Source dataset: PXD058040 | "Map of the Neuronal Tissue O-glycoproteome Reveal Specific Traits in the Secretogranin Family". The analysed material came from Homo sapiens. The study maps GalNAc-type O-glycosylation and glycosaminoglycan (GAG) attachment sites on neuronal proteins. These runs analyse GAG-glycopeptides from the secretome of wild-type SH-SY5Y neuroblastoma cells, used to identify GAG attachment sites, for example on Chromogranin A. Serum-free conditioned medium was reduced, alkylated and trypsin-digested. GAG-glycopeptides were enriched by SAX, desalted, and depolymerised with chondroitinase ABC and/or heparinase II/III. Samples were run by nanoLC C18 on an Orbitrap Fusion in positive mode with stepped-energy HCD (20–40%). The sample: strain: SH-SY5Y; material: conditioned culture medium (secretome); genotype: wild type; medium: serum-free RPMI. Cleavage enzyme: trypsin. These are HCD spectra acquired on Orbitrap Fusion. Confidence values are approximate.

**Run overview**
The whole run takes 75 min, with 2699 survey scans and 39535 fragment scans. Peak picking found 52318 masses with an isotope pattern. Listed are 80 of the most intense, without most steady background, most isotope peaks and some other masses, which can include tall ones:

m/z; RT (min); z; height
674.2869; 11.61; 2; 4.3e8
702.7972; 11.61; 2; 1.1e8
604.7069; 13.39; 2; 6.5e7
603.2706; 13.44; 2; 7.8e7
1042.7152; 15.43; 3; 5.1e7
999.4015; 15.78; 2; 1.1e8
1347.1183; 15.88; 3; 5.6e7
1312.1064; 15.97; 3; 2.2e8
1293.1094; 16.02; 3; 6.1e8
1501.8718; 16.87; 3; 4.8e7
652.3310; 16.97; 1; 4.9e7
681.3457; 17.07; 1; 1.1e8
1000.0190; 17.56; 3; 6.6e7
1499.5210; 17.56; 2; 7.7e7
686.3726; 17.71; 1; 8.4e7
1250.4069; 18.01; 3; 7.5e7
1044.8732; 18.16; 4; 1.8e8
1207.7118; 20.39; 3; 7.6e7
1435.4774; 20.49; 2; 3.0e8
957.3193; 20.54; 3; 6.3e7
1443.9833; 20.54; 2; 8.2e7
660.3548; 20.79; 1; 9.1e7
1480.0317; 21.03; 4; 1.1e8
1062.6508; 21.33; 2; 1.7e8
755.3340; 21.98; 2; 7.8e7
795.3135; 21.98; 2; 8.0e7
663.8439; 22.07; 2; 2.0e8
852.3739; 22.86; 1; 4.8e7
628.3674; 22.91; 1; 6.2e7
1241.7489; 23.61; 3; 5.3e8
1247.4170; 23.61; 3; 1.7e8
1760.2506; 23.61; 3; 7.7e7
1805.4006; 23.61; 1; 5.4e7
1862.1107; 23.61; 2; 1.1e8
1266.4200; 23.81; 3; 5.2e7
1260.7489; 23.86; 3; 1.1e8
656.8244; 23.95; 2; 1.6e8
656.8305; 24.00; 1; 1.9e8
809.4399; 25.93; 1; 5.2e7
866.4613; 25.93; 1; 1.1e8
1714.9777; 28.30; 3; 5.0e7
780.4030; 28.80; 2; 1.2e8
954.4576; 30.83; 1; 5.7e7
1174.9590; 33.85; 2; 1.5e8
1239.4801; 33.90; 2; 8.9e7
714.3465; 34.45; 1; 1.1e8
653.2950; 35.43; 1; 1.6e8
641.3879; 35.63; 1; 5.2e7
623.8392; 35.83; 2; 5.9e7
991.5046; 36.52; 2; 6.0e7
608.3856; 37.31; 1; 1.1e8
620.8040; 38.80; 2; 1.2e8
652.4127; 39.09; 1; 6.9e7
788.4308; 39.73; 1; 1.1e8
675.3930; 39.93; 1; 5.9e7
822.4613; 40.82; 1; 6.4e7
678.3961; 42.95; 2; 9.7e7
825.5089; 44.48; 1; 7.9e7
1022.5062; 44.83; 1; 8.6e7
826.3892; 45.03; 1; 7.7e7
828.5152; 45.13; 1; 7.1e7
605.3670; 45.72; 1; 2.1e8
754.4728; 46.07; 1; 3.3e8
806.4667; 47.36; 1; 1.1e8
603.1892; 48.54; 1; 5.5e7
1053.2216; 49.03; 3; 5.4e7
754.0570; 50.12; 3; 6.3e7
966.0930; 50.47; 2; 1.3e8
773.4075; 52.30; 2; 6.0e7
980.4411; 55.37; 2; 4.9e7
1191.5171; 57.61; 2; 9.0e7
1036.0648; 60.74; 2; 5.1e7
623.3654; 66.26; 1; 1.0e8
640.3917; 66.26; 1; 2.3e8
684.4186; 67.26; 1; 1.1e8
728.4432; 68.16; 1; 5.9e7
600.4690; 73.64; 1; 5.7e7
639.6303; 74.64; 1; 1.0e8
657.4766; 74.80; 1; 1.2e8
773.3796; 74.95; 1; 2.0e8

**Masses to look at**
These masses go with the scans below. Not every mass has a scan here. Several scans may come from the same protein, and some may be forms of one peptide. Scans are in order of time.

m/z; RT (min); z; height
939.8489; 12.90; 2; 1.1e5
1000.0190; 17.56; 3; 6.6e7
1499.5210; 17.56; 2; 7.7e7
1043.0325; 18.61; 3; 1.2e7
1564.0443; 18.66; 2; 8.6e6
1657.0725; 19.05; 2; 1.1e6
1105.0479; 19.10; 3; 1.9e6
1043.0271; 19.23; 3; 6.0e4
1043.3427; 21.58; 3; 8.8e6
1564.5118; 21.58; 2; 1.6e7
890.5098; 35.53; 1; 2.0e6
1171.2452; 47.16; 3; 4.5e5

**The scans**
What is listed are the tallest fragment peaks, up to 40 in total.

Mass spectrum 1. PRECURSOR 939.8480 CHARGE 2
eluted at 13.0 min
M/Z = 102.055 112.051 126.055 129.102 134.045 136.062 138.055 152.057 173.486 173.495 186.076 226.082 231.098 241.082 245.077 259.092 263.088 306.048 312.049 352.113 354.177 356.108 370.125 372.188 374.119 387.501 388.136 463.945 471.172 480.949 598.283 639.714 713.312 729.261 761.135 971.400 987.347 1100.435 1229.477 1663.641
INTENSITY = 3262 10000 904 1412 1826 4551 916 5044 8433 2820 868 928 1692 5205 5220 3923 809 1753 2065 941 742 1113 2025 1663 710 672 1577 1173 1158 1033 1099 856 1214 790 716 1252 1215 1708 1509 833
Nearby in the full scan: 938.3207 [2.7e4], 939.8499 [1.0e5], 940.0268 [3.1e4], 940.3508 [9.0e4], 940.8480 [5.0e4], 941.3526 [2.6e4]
Fragment matches:
- 134.05: y1
- 263.09: y2
- 372.19: b3
- 598.28: b5
- 713.31: b6
- 971.40: b8
- 1100.44: b9
- 1229.48: b10
- 245.08: y2-H2O
- 374.12: y3-H2O
- 354.18: b3-H2O
- 370.13: int EEE-H2O
- 388.14: int EEE
- 471.17: int EPED
- 729.26: int PEDEEE
- 102.06: Imm-E
Top candidate: KNEPEDEEEEEEEED - 99%
From: High mobility group protein B2 (HMGB2, P26583)

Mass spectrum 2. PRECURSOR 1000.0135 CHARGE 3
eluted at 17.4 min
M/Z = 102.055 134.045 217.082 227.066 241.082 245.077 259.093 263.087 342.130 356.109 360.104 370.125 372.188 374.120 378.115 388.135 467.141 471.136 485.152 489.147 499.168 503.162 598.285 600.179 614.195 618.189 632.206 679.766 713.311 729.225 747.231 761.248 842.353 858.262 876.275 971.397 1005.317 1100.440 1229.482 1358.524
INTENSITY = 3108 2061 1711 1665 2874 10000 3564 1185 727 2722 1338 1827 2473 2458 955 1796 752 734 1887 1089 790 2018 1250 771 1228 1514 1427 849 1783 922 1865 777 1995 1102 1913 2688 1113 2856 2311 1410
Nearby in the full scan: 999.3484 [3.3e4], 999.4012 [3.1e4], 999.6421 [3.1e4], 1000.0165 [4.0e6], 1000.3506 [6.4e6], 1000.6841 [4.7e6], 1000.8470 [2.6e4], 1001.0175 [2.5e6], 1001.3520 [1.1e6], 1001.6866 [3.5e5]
Against scan 1, the neutral mass is about 1119.34 Da heavier. The peaks in common include that scan's b3, b5, b6, b8, b9, b10, y1 and y2.
Fragment matches:
- 134.05: y1
- 263.09: y2
- 378.12: y3
- 372.19: b3
- 598.29: b5
- 713.31: b6
- 842.35: b7
- 971.40: b8
- 1100.44: b9
- 1229.48: b10
- 1358.52: b11
- 679.77: b11 2+
- 245.08: y2-H2O
- 360.10: y3-H2O
- 489.15: y4-H2O
- 618.19: y5-H2O
- 747.23: y6-H2O
- 876.28: y7-H2O
- 241.08: int EE-H2O
- 259.09: int EE
- 342.13: int PED
- 356.11: int EDE-H2O
- 370.13: int EEE-H2O
- 374.12: int EDE
- 388.14: int EEE
- 503.16: int EDEE
- 102.06: Imm-E
Top candidate: KNEPEDEEEEEEEEDEDEEEEDED - 90%
From: High mobility group protein B2 (HMGB2, P26583)

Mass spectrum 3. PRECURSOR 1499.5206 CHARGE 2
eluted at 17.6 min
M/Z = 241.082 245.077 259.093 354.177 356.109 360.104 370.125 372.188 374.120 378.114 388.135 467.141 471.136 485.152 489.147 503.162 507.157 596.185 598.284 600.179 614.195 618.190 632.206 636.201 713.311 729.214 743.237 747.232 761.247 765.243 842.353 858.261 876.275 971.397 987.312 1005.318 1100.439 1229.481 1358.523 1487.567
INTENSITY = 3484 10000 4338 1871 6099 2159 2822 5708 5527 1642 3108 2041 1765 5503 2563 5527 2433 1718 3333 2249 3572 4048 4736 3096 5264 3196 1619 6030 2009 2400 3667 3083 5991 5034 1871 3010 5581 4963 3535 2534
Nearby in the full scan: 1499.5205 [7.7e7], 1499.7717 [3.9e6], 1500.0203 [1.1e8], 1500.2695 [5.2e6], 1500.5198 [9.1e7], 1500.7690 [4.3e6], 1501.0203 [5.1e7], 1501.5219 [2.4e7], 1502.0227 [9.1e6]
The same neutral mass as scan 2, in a different charge state and at about the same time. Shared peaks include that scan's b5, b6, b7, b8, b9, b10, b11 and y3.
Fragment matches:
- 378.11: y3
- 507.16: y4
- 636.20: y5
- 765.24: y6
- 372.19: b3
- 598.28: b5
- 713.31: b6
- 842.35: b7
- 971.40: b8
- 1100.44: b9
- 1229.48: b10
- 1358.52: b11
- 1487.57: b12
- 245.08: y2-H2O
- 360.10: y3-H2O
- 489.15: y4-H2O
- 618.19: y5-H2O
- 747.23: y6-H2O
- 876.28: y7-H2O
- 354.18: b3-H2O
- 241.08: int EE-H2O
- 259.09: int EE
- 356.11: int EDE-H2O
- 370.13: int EEE-H2O
- 374.12: int EDE
- 388.14: int EEE
- 503.16: int EDEE
Top candidate: KNEPEDEEEEEEEEDEDEEEEDED - 98%
From: High mobility group protein B2 (HMGB2, P26583)

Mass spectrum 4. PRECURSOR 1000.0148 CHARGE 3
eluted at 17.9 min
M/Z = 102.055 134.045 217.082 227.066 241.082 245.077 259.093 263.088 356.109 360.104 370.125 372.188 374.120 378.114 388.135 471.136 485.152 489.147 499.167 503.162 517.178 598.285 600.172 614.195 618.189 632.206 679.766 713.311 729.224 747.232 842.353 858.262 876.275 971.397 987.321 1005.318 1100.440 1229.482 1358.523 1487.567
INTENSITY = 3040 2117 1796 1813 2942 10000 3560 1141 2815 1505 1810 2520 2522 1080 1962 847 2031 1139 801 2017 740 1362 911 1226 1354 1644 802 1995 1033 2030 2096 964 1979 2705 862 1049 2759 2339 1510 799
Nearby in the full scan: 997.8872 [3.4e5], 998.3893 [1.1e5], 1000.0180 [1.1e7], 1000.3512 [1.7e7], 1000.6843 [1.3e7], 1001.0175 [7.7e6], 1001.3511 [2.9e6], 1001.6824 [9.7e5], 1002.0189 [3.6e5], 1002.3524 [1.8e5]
The same precursor as scan 2 and at about the same time. Shared peaks include that scan's b8, b9, b10, b11, b11 2+, y1, y2 and y3.
Fragment matches:
- 134.05: y1
- 263.09: y2
- 378.11: y3
- 372.19: b3
- 598.29: b5
- 713.31: b6
- 842.35: b7
- 971.40: b8
- 1100.44: b9
- 1229.48: b10
- 1358.52: b11
- 679.77: b11 2+
- 1487.57: b12
- 245.08: y2-H2O
- 360.10: y3-H2O
- 489.15: y4-H2O
- 618.19: y5-H2O
- 747.23: y6-H2O
- 876.28: y7-H2O
- 241.08: int EE-H2O
- 259.09: int EE
- 356.11: int EDE-H2O
- 370.13: int EEE-H2O
- 374.12: int EDE
- 388.14: int EEE
- 503.16: int EDEE
- 517.18: int EEEE
- 102.06: Imm-E
Top candidate: KNEPEDEEEEEEEEDEDEEEEDED - 99%
From: High mobility group protein B2 (HMGB2, P26583)

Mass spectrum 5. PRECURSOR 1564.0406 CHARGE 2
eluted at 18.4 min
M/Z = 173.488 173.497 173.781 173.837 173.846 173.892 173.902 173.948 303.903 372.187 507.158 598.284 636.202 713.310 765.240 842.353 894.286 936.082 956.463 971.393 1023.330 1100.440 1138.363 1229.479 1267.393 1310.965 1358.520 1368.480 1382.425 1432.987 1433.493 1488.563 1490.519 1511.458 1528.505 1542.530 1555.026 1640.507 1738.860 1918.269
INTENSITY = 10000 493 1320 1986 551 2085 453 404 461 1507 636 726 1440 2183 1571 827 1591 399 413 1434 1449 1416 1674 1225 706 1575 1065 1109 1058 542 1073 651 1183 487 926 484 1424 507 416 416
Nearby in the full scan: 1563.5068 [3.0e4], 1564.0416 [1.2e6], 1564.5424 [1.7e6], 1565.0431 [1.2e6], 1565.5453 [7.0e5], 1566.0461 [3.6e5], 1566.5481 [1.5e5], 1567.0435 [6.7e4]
Compared with scan 3, this peptide measures about 129.04 Da heavier. Shared peaks include scan 3's b3, b5, b6, b7, b8, b9, b10 and b11. Shifted by that mass: scan 3's y3 to 507.16 (y4 here), y4 to 636.20 (y5 here), y5 to 765.24 (y6 here), y6 to 894.29 (y7 here).
Fragment matches:
- 507.16: y4
- 636.20: y5
- 765.24: y6
- 894.29: y7
- 1023.33: y8
- 1138.36: y9
- 1267.39: y10
- 1382.43: y11
- 1511.46: y12
- 1640.51: y13
- 372.19: b3
- 598.28: b5
- 713.31: b6
- 842.35: b7
- 971.39: b8
- 1100.44: b9
- 1229.48: b10
- 1358.52: b11
- 1310.97: b21 2+
- 1368.48: b22 2+
- 1432.99: b23 2+
- 1490.52: b24 2+
- 1555.03: precursor-H2O 2+
- 1433.49: b23 2+ isotope
Top candidate: KNEPEDEEEEEEEEDEDEEEEDEDE - 99%
From: High mobility group protein B2 (HMGB2, P26583)

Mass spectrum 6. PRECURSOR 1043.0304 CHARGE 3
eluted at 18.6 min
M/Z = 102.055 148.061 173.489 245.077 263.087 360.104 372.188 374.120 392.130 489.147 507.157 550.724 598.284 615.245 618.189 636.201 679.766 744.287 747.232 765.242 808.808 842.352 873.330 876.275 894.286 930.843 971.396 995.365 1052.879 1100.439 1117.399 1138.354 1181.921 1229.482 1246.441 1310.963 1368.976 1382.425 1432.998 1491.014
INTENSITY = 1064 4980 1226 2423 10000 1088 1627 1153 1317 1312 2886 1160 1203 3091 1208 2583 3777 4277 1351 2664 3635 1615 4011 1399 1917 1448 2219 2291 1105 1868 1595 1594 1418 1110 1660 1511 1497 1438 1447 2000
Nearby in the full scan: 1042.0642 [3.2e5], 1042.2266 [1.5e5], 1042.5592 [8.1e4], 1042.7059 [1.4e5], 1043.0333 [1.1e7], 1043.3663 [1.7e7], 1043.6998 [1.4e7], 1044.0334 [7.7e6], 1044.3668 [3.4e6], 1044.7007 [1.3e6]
The same neutral mass as scan 5, in a different charge state and at about the same time. The peaks in common include that scan's b21 2+, b23 2+, y4, y5, y6, y7, y9 and y11.
Fragment matches:
- 148.06: y1
- 263.09: y2
- 392.13: y3
- 507.16: y4
- 636.20: y5
- 765.24: y6
- 894.29: y7
- 1138.35: y9
- 1382.43: y11
- 372.19: b3
- 598.28: b5
- 842.35: b7
- 971.40: b8
- 1100.44: b9
- 550.72: b9 2+
- 1229.48: b10
- 615.25: b10 2+
- 679.77: b11 2+
- 744.29: b12 2+
- 808.81: b13 2+
- 873.33: b14 2+
- 930.84: b15 2+
- 995.37: b16 2+
- 1052.88: b17 2+
- 1117.40: b18 2+
- 1181.92: b19 2+
- 1246.44: b20 2+
- 1310.96: b21 2+
- 1433.00: b23 2+
- 245.08: y2-H2O
- 374.12: y3-H2O
- 489.15: y4-H2O
- 618.19: y5-H2O
- 747.23: y6-H2O
- 876.28: y7-H2O
- 360.10: int DED
- 102.06: Imm-E
Top candidate: KNEPEDEEEEEEEEDEDEEEEDEDE - 99%
From: High mobility group protein B2 (HMGB2, P26583)

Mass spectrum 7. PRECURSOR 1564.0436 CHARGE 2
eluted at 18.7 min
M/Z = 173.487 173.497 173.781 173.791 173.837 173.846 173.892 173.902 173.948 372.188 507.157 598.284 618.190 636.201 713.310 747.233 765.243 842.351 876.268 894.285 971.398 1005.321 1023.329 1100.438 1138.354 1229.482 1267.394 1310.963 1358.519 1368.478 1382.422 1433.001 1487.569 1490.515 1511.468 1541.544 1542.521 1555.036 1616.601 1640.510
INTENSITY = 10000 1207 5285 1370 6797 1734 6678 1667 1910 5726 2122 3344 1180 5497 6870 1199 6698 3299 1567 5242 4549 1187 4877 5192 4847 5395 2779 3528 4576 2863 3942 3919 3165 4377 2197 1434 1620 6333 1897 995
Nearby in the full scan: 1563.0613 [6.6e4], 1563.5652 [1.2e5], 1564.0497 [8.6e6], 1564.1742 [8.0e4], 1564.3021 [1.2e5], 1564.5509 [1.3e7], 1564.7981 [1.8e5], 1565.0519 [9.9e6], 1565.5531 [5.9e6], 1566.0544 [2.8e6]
Same neutral mass as scan 6, at another charge and at about the same time. Recurring here: that scan's b21 2+, b23 2+, y4, y5, y6, y7, y9 and y11.
Fragment matches:
- 507.16: y4
- 636.20: y5
- 765.24: y6
- 894.29: y7
- 1023.33: y8
- 1138.35: y9
- 1267.39: y10
- 1382.42: y11
- 1511.47: y12
- 1640.51: y13
- 372.19: b3
- 598.28: b5
- 713.31: b6
- 842.35: b7
- 971.40: b8
- 1100.44: b9
- 1229.48: b10
- 1358.52: b11
- 1487.57: b12
- 1616.60: b13
- 1310.96: b21 2+
- 1368.48: b22 2+
- 1433.00: b23 2+
- 1490.52: b24 2+
- 618.19: y5-H2O
- 747.23: y6-H2O
- 876.27: y7-H2O
- 1005.32: y8-H2O
- 1555.04: precursor-H2O 2+
Top candidate: KNEPEDEEEEEEEEDEDEEEEDEDE - 99%
From: High mobility group protein B2 (HMGB2, P26583)

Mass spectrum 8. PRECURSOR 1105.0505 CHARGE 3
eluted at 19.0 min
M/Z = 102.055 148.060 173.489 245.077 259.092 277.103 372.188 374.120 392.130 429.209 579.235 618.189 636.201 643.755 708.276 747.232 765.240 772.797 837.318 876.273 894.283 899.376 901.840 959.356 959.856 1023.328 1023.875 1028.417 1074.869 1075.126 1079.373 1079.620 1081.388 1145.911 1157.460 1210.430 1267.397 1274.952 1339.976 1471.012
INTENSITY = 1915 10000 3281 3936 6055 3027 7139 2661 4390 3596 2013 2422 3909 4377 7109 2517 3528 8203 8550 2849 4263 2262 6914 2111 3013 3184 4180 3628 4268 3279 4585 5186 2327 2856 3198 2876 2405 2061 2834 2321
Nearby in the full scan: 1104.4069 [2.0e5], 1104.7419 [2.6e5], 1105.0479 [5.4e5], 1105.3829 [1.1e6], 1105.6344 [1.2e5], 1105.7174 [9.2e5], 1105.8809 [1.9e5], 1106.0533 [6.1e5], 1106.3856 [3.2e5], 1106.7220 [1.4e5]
Compared with scan 7, the neutral mass is about 186.06 Da heavier. Shifted by that mass: that scan's b6 to 899.38 (b7 here), b7 to 1028.42 (b8 here), b8 to 1157.46 (b9 here).
Fragment matches:
- 148.06: y1
- 277.10: y2
- 392.13: y3
- 636.20: y5
- 765.24: y6
- 894.28: y7
- 1023.33: y8
- 1267.40: y10
- 429.21: b3
- 899.38: b7
- 1028.42: b8
- 1157.46: b9
- 579.24: b9 2+
- 643.76: b10 2+
- 708.28: b11 2+
- 772.80: b12 2+
- 837.32: b13 2+
- 901.84: b14 2+
- 959.36: b15 2+
- 1023.88: b16 2+
- 1081.39: b17 2+
- 1145.91: b18 2+
- 1210.43: b19 2+
- 1274.95: b20 2+
- 259.09: y2-H2O
- 374.12: y3-H2O
- 618.19: y5-H2O
- 747.23: y6-H2O
- 876.27: y7-H2O
- 245.08: int ED
- 102.06: Imm-E
- 959.86: b15 2+ isotope
Top candidate: (cam)-KNEPEDEEEEEEEEDEDEEEEDEDEE - 60% or K(cam)NEPEDEEEEEEEEDEDEEEEDEDEE - 10%
Too few site-determining ions to place the modification firmly.
From: High mobility group protein B2 (HMGB2, P26583), if the peptide is right

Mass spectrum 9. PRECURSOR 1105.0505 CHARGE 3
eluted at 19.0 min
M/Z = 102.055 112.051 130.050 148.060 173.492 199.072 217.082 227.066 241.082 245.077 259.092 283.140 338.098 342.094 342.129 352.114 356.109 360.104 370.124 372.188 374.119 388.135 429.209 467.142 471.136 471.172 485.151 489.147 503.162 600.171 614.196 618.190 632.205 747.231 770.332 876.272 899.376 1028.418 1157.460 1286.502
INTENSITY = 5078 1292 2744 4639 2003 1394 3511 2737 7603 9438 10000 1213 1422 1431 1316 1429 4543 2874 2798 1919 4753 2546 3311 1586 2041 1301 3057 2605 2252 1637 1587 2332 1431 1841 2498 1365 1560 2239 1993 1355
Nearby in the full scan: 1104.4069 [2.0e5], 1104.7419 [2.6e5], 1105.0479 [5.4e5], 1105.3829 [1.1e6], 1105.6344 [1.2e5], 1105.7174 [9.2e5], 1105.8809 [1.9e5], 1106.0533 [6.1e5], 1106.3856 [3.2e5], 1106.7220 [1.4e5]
Fragment matches:
- 148.06: y1
- 429.21: b3
- 770.33: b6
- 899.38: b7
- 1028.42: b8
- 1157.46: b9
- 1286.50: b10
- 130.05: y1-H2O
- 259.09: y2-H2O
- 374.12: y3-H2O
- 503.16: y4-H2O
- 618.19: y5-H2O
- 747.23: y6-H2O
- 876.27: y7-H2O
- 283.14: b2-NH3
- 342.09: int DED-H2O
- 342.13: int PED
- 360.10: int DED
- 370.12: int EEE-H2O
- 388.14: int EEE
- 471.17: int EPED
- 489.15: int EDED
- 102.06: Imm-E
Top candidate: (cam)-KNEPEDEEEEEEEEDEDEEEEDEDEE - 35%
From: High mobility group protein B2 (HMGB2, P26583), if the peptide is right

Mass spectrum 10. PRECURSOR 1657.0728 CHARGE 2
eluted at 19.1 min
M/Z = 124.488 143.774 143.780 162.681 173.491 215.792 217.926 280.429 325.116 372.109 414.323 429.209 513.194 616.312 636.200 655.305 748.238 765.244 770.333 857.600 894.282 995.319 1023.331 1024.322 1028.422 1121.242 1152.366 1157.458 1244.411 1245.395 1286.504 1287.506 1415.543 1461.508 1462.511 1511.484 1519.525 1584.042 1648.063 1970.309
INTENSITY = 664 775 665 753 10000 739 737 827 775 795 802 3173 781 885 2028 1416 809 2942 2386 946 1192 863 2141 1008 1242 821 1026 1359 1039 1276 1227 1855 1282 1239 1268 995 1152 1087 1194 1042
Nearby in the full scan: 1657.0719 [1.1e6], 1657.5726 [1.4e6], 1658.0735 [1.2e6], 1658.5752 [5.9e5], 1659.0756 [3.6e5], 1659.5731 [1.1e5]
Relative to scan 7, this peptide measures about 186.06 Da heavier. Shifted by that mass, divided by the ion's charge: scan 7's b7 to 1028.42 (b8 here), b8 to 1157.46 (b9 here), b9 to 1286.50 (b10 here), b10 to 1415.54 (b11 here), b22 2+ to 1461.51 (b23 2+ here).
Fragment matches:
- 636.20: y5
- 765.24: y6
- 894.28: y7
- 1023.33: y8
- 1152.37: y9
- 1511.48: y12
- 429.21: b3
- 655.31: b5
- 770.33: b6
- 1028.42: b8
- 1157.46: b9
- 1286.50: b10
- 1415.54: b11
- 1461.51: b23 2+
- 1648.06: precursor-H2O 2+
- 1287.51: b10 isotope
Top candidate: (cam)-KNEPEDEEEEEEEEDEDEEEEDEDEE - 55% or K(cam)NEPEDEEEEEEEEDEDEEEEDEDEE - 15%
Too few site-determining ions to place the modification firmly.
From: High mobility group protein B2 (HMGB2, P26583), if the peptide is right

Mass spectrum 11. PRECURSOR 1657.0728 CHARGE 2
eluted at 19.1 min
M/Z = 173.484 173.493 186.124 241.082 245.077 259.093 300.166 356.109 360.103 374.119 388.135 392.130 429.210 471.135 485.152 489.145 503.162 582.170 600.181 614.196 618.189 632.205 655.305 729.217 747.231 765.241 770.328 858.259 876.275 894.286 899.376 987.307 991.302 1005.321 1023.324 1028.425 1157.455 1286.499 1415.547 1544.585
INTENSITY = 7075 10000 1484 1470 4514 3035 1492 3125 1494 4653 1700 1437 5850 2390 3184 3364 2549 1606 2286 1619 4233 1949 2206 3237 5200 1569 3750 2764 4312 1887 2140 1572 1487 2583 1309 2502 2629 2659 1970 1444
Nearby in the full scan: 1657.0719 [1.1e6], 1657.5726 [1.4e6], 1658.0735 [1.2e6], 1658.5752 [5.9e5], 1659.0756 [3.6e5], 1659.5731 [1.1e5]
Against scan 7, this peptide measures about 186.06 Da heavier. Shifted by that mass: that scan's b6 to 899.38 (b7 here), b7 to 1028.43 (b8 here), b8 to 1157.46 (b9 here), b9 to 1286.50 (b10 here), b10 to 1415.55 (b11 here).
Fragment matches:
- 392.13: y3
- 765.24: y6
- 894.29: y7
- 1023.32: y8
- 186.12: b1
- 300.17: b2
- 429.21: b3
- 655.31: b5
- 770.33: b6
- 899.38: b7
- 1028.43: b8
- 1157.46: b9
- 1286.50: b10
- 1415.55: b11
- 1544.59: b12
- 259.09: y2-H2O
- 374.12: y3-H2O
- 503.16: y4-H2O
- 618.19: y5-H2O
- 747.23: y6-H2O
- 876.28: y7-H2O
- 1005.32: y8-H2O
- 245.08: int ED
- 360.10: int DED
- 388.14: int EEE
- 489.15: int EDED
Top candidate: (cam)-KNEPEDEEEEEEEEDEDEEEEDEDEE - 80% or K(cam)NEPEDEEEEEEEEDEDEEEEDEDEE - 10%
Too few site-determining ions to place the modification firmly.
From: High mobility group protein B2 (HMGB2, P26583)

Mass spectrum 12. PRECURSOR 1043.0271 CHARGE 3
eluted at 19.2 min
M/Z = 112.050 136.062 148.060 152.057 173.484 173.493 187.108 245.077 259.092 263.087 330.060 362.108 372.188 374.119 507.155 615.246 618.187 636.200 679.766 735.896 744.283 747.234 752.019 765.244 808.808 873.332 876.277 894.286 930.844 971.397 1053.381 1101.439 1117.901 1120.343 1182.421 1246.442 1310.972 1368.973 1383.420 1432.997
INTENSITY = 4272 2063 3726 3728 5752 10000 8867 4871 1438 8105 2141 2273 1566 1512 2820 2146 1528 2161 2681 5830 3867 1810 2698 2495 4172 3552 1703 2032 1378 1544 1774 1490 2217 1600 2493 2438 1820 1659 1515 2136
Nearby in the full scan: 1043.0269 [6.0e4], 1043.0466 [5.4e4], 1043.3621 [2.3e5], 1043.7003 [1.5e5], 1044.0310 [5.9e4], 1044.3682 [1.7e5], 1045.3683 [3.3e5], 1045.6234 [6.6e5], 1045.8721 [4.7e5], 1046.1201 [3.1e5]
Same neutral mass as scan 5, at another charge. Shared peaks include scan 5's b3, b8, b21 2+, b23 2+, y4, y5, y6 and y7.
Fragment matches:
- 148.06: y1
- 263.09: y2
- 507.16: y4
- 636.20: y5
- 765.24: y6
- 894.29: y7
- 372.19: b3
- 971.40: b8
- 615.25: b10 2+
- 679.77: b11 2+
- 744.28: b12 2+
- 808.81: b13 2+
- 873.33: b14 2+
- 930.84: b15 2+
- 1246.44: b20 2+
- 1310.97: b21 2+
- 1433.00: b23 2+
- 245.08: y2-H2O
- 374.12: y3-H2O
- 618.19: y5-H2O
- 747.23: y6-H2O
- 876.28: y7-H2O
- 1120.34: y9-H2O
- 259.09: int EE
Top candidate: KNEPEDEEEEEEEEDEDEEEEDEDE - 99%
From: High mobility group protein B2 (HMGB2, P26583)

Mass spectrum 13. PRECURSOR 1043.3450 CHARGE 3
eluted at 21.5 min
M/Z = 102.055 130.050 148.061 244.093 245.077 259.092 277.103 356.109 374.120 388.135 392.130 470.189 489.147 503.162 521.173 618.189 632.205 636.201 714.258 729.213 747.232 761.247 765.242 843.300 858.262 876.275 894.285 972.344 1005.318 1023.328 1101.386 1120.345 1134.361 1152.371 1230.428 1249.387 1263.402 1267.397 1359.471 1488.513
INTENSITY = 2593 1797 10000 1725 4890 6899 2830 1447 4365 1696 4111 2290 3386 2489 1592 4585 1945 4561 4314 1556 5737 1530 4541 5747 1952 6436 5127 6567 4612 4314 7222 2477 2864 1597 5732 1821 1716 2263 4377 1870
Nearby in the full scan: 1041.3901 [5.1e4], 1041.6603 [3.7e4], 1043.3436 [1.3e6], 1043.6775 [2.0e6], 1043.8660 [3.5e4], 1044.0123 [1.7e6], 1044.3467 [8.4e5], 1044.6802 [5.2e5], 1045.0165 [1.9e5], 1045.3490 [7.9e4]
Fragment matches:
- 148.06: y1
- 277.10: y2
- 392.13: y3
- 521.17: y4
- 636.20: y5
- 765.24: y6
- 894.29: y7
- 1023.33: y8
- 1152.37: y9
- 1267.40: y10
- 244.09: b2
- 470.19: b4
- 714.26: b6
- 843.30: b7
- 972.34: b8
- 1101.39: b9
- 1230.43: b10
- 1359.47: b11
- 1488.51: b12
- 130.05: y1-H2O
- 259.09: y2-H2O
- 374.12: y3-H2O
- 503.16: y4-H2O
- 618.19: y5-H2O
- 747.23: y6-H2O
- 876.28: y7-H2O
- 1005.32: y8-H2O
- 1134.36: y9-H2O
- 1249.39: y10-H2O
- 245.08: int ED
- 388.14: int EEE
- 489.15: int EDED
- 102.06: Imm-E
Top candidate: NEPEDEEEEEEEEDEDEEEEDEDEE - 99%
From: High mobility group protein B2 (HMGB2, P26583)

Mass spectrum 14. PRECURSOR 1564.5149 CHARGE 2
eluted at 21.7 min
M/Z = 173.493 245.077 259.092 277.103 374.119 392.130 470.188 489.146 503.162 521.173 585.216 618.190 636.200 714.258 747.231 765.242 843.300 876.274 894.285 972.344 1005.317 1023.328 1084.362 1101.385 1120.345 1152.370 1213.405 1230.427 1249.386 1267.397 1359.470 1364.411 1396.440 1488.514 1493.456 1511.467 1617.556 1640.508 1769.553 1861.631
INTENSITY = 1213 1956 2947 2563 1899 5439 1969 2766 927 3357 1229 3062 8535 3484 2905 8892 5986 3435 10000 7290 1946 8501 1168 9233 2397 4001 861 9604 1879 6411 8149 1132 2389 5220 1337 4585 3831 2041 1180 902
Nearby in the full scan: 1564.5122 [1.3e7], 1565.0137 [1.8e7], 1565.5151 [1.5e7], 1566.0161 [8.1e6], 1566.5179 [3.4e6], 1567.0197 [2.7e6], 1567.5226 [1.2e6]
The same neutral mass as scan 13, in a different charge state and at about the same time. Shared peaks include scan 13's y3, y4, y5, y6, y7, y8, y9 and y10.
Fragment matches:
- 277.10: y2
- 392.13: y3
- 521.17: y4
- 636.20: y5
- 765.24: y6
- 894.29: y7
- 1023.33: y8
- 1152.37: y9
- 1267.40: y10
- 1396.44: y11
- 1511.47: y12
- 1640.51: y13
- 1769.55: y14
- 470.19: b4
- 585.22: b5
- 714.26: b6
- 843.30: b7
- 972.34: b8
- 1101.39: b9
- 1230.43: b10
- 1359.47: b11
- 1488.51: b12
- 1617.56: b13
- 1861.63: b15
- 259.09: y2-H2O
- 374.12: y3-H2O
- 503.16: y4-H2O
- 618.19: y5-H2O
- 747.23: y6-H2O
- 876.27: y7-H2O
- 1005.32: y8-H2O
- 1249.39: y10-H2O
- 1493.46: y12-H2O
- 1084.36: b9-NH3
- 1213.41: b10-NH3
- 245.08: int ED
- 489.15: int EDED
Top candidate: NEPEDEEEEEEEEDEDEEEEDEDEE - 99%
From: High mobility group protein B2 (HMGB2, P26583)

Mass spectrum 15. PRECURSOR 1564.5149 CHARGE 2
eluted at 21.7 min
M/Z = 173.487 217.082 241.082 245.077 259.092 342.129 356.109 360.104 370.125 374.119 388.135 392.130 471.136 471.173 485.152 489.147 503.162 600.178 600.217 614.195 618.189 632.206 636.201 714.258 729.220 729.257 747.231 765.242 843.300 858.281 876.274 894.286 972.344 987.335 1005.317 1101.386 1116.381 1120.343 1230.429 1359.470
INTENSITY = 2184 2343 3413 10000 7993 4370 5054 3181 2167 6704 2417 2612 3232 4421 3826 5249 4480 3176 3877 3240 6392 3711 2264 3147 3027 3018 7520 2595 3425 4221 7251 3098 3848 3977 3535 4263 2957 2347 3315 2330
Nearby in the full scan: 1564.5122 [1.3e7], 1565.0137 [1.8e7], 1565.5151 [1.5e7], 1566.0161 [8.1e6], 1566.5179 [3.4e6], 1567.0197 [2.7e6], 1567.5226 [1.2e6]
The same precursor as scan 14 and at about the same time. Recurring here: scan 14's b8, b9, b10, b11, y3, y5, y6 and y7.
Fragment matches:
- 392.13: y3
- 636.20: y5
- 765.24: y6
- 894.29: y7
- 714.26: b6
- 843.30: b7
- 972.34: b8
- 1101.39: b9
- 1230.43: b10
- 1359.47: b11
- 259.09: y2-H2O
- 374.12: y3-H2O
- 503.16: y4-H2O
- 618.19: y5-H2O
- 747.23: y6-H2O
- 876.27: y7-H2O
- 1005.32: y8-H2O
- 217.08: int ED-CO
- 245.08: int ED
- 342.13: int PED
- 360.10: int DED
- 370.13: int EEE-H2O
- 388.14: int EEE
- 471.17: int EPED
- 489.15: int EDED
- 600.22: int PEDEE
- 729.26: int PEDEEE
Top candidate: NEPEDEEEEEEEEDEDEEEEDEDEE - 90%
From: High mobility group protein B2 (HMGB2, P26583)

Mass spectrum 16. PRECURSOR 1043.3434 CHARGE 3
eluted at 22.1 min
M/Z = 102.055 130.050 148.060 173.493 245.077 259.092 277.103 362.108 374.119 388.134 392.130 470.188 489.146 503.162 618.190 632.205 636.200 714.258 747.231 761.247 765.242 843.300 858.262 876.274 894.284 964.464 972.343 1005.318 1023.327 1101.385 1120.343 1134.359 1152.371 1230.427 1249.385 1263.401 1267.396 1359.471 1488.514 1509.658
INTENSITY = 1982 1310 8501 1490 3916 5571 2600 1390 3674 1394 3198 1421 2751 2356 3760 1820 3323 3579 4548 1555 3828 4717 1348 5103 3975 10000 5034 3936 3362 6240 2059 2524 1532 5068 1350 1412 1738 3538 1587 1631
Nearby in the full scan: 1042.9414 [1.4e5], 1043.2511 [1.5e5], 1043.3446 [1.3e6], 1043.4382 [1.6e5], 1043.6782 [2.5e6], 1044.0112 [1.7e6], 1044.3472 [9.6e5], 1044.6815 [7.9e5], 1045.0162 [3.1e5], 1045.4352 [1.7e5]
Same precursor as scan 13. The peaks in common include that scan's y2, y3, y5, y6, y7, y8, y9 and y10.
Fragment matches:
- 148.06: y1
- 277.10: y2
- 392.13: y3
- 636.20: y5
- 765.24: y6
- 894.28: y7
- 1023.33: y8
- 1152.37: y9
- 1267.40: y10
- 470.19: b4
- 714.26: b6
- 843.30: b7
- 972.34: b8
- 1101.39: b9
- 1230.43: b10
- 1359.47: b11
- 1488.51: b12
- 130.05: y1-H2O
- 259.09: y2-H2O
- 374.12: y3-H2O
- 503.16: y4-H2O
- 618.19: y5-H2O
- 747.23: y6-H2O
- 876.27: y7-H2O
- 1005.32: y8-H2O
- 1134.36: y9-H2O
- 1249.39: y10-H2O
- 245.08: int ED
- 388.13: int EEE
- 489.15: int EDED
- 102.06: Imm-E
Top candidate: NEPEDEEEEEEEEDEDEEEEDEDEE - 99%
From: High mobility group protein B2 (HMGB2, P26583)

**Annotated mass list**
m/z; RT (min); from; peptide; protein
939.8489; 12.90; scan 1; KNEPEDEEEEEEEED; HMGB2
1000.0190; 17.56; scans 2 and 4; KNEPEDEEEEEEEEDEDEEEEDED; HMGB2
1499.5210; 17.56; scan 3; KNEPEDEEEEEEEEDEDEEEEDED; HMGB2
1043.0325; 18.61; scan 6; KNEPEDEEEEEEEEDEDEEEEDEDE; HMGB2
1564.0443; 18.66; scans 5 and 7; KNEPEDEEEEEEEEDEDEEEEDEDE; HMGB2
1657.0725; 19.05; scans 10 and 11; (cam)-KNEPEDEEEEEEEEDEDEEEEDEDEE (site uncertain); HMGB2
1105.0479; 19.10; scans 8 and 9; (cam)-KNEPEDEEEEEEEEDEDEEEEDEDEE (uncertain); HMGB2, if the peptide is right
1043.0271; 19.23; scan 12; KNEPEDEEEEEEEEDEDEEEEDEDE; HMGB2
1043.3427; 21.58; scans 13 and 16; NEPEDEEEEEEEEDEDEEEEDEDEE; HMGB2
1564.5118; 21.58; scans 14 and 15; NEPEDEEEEEEEEDEDEEEEDEDEE; HMGB2
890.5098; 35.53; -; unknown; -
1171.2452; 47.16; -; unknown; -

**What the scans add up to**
- Scans 1, 2, 3, 4, 5, 6, 7, 11, 12, 13, 14, 15 and 16: 5 peptides of High mobility group protein B2 (HMGB2, P26583). These scans cover residues 184-209 of its 209 residues. Scans 8, 9 and 10 may belong here too.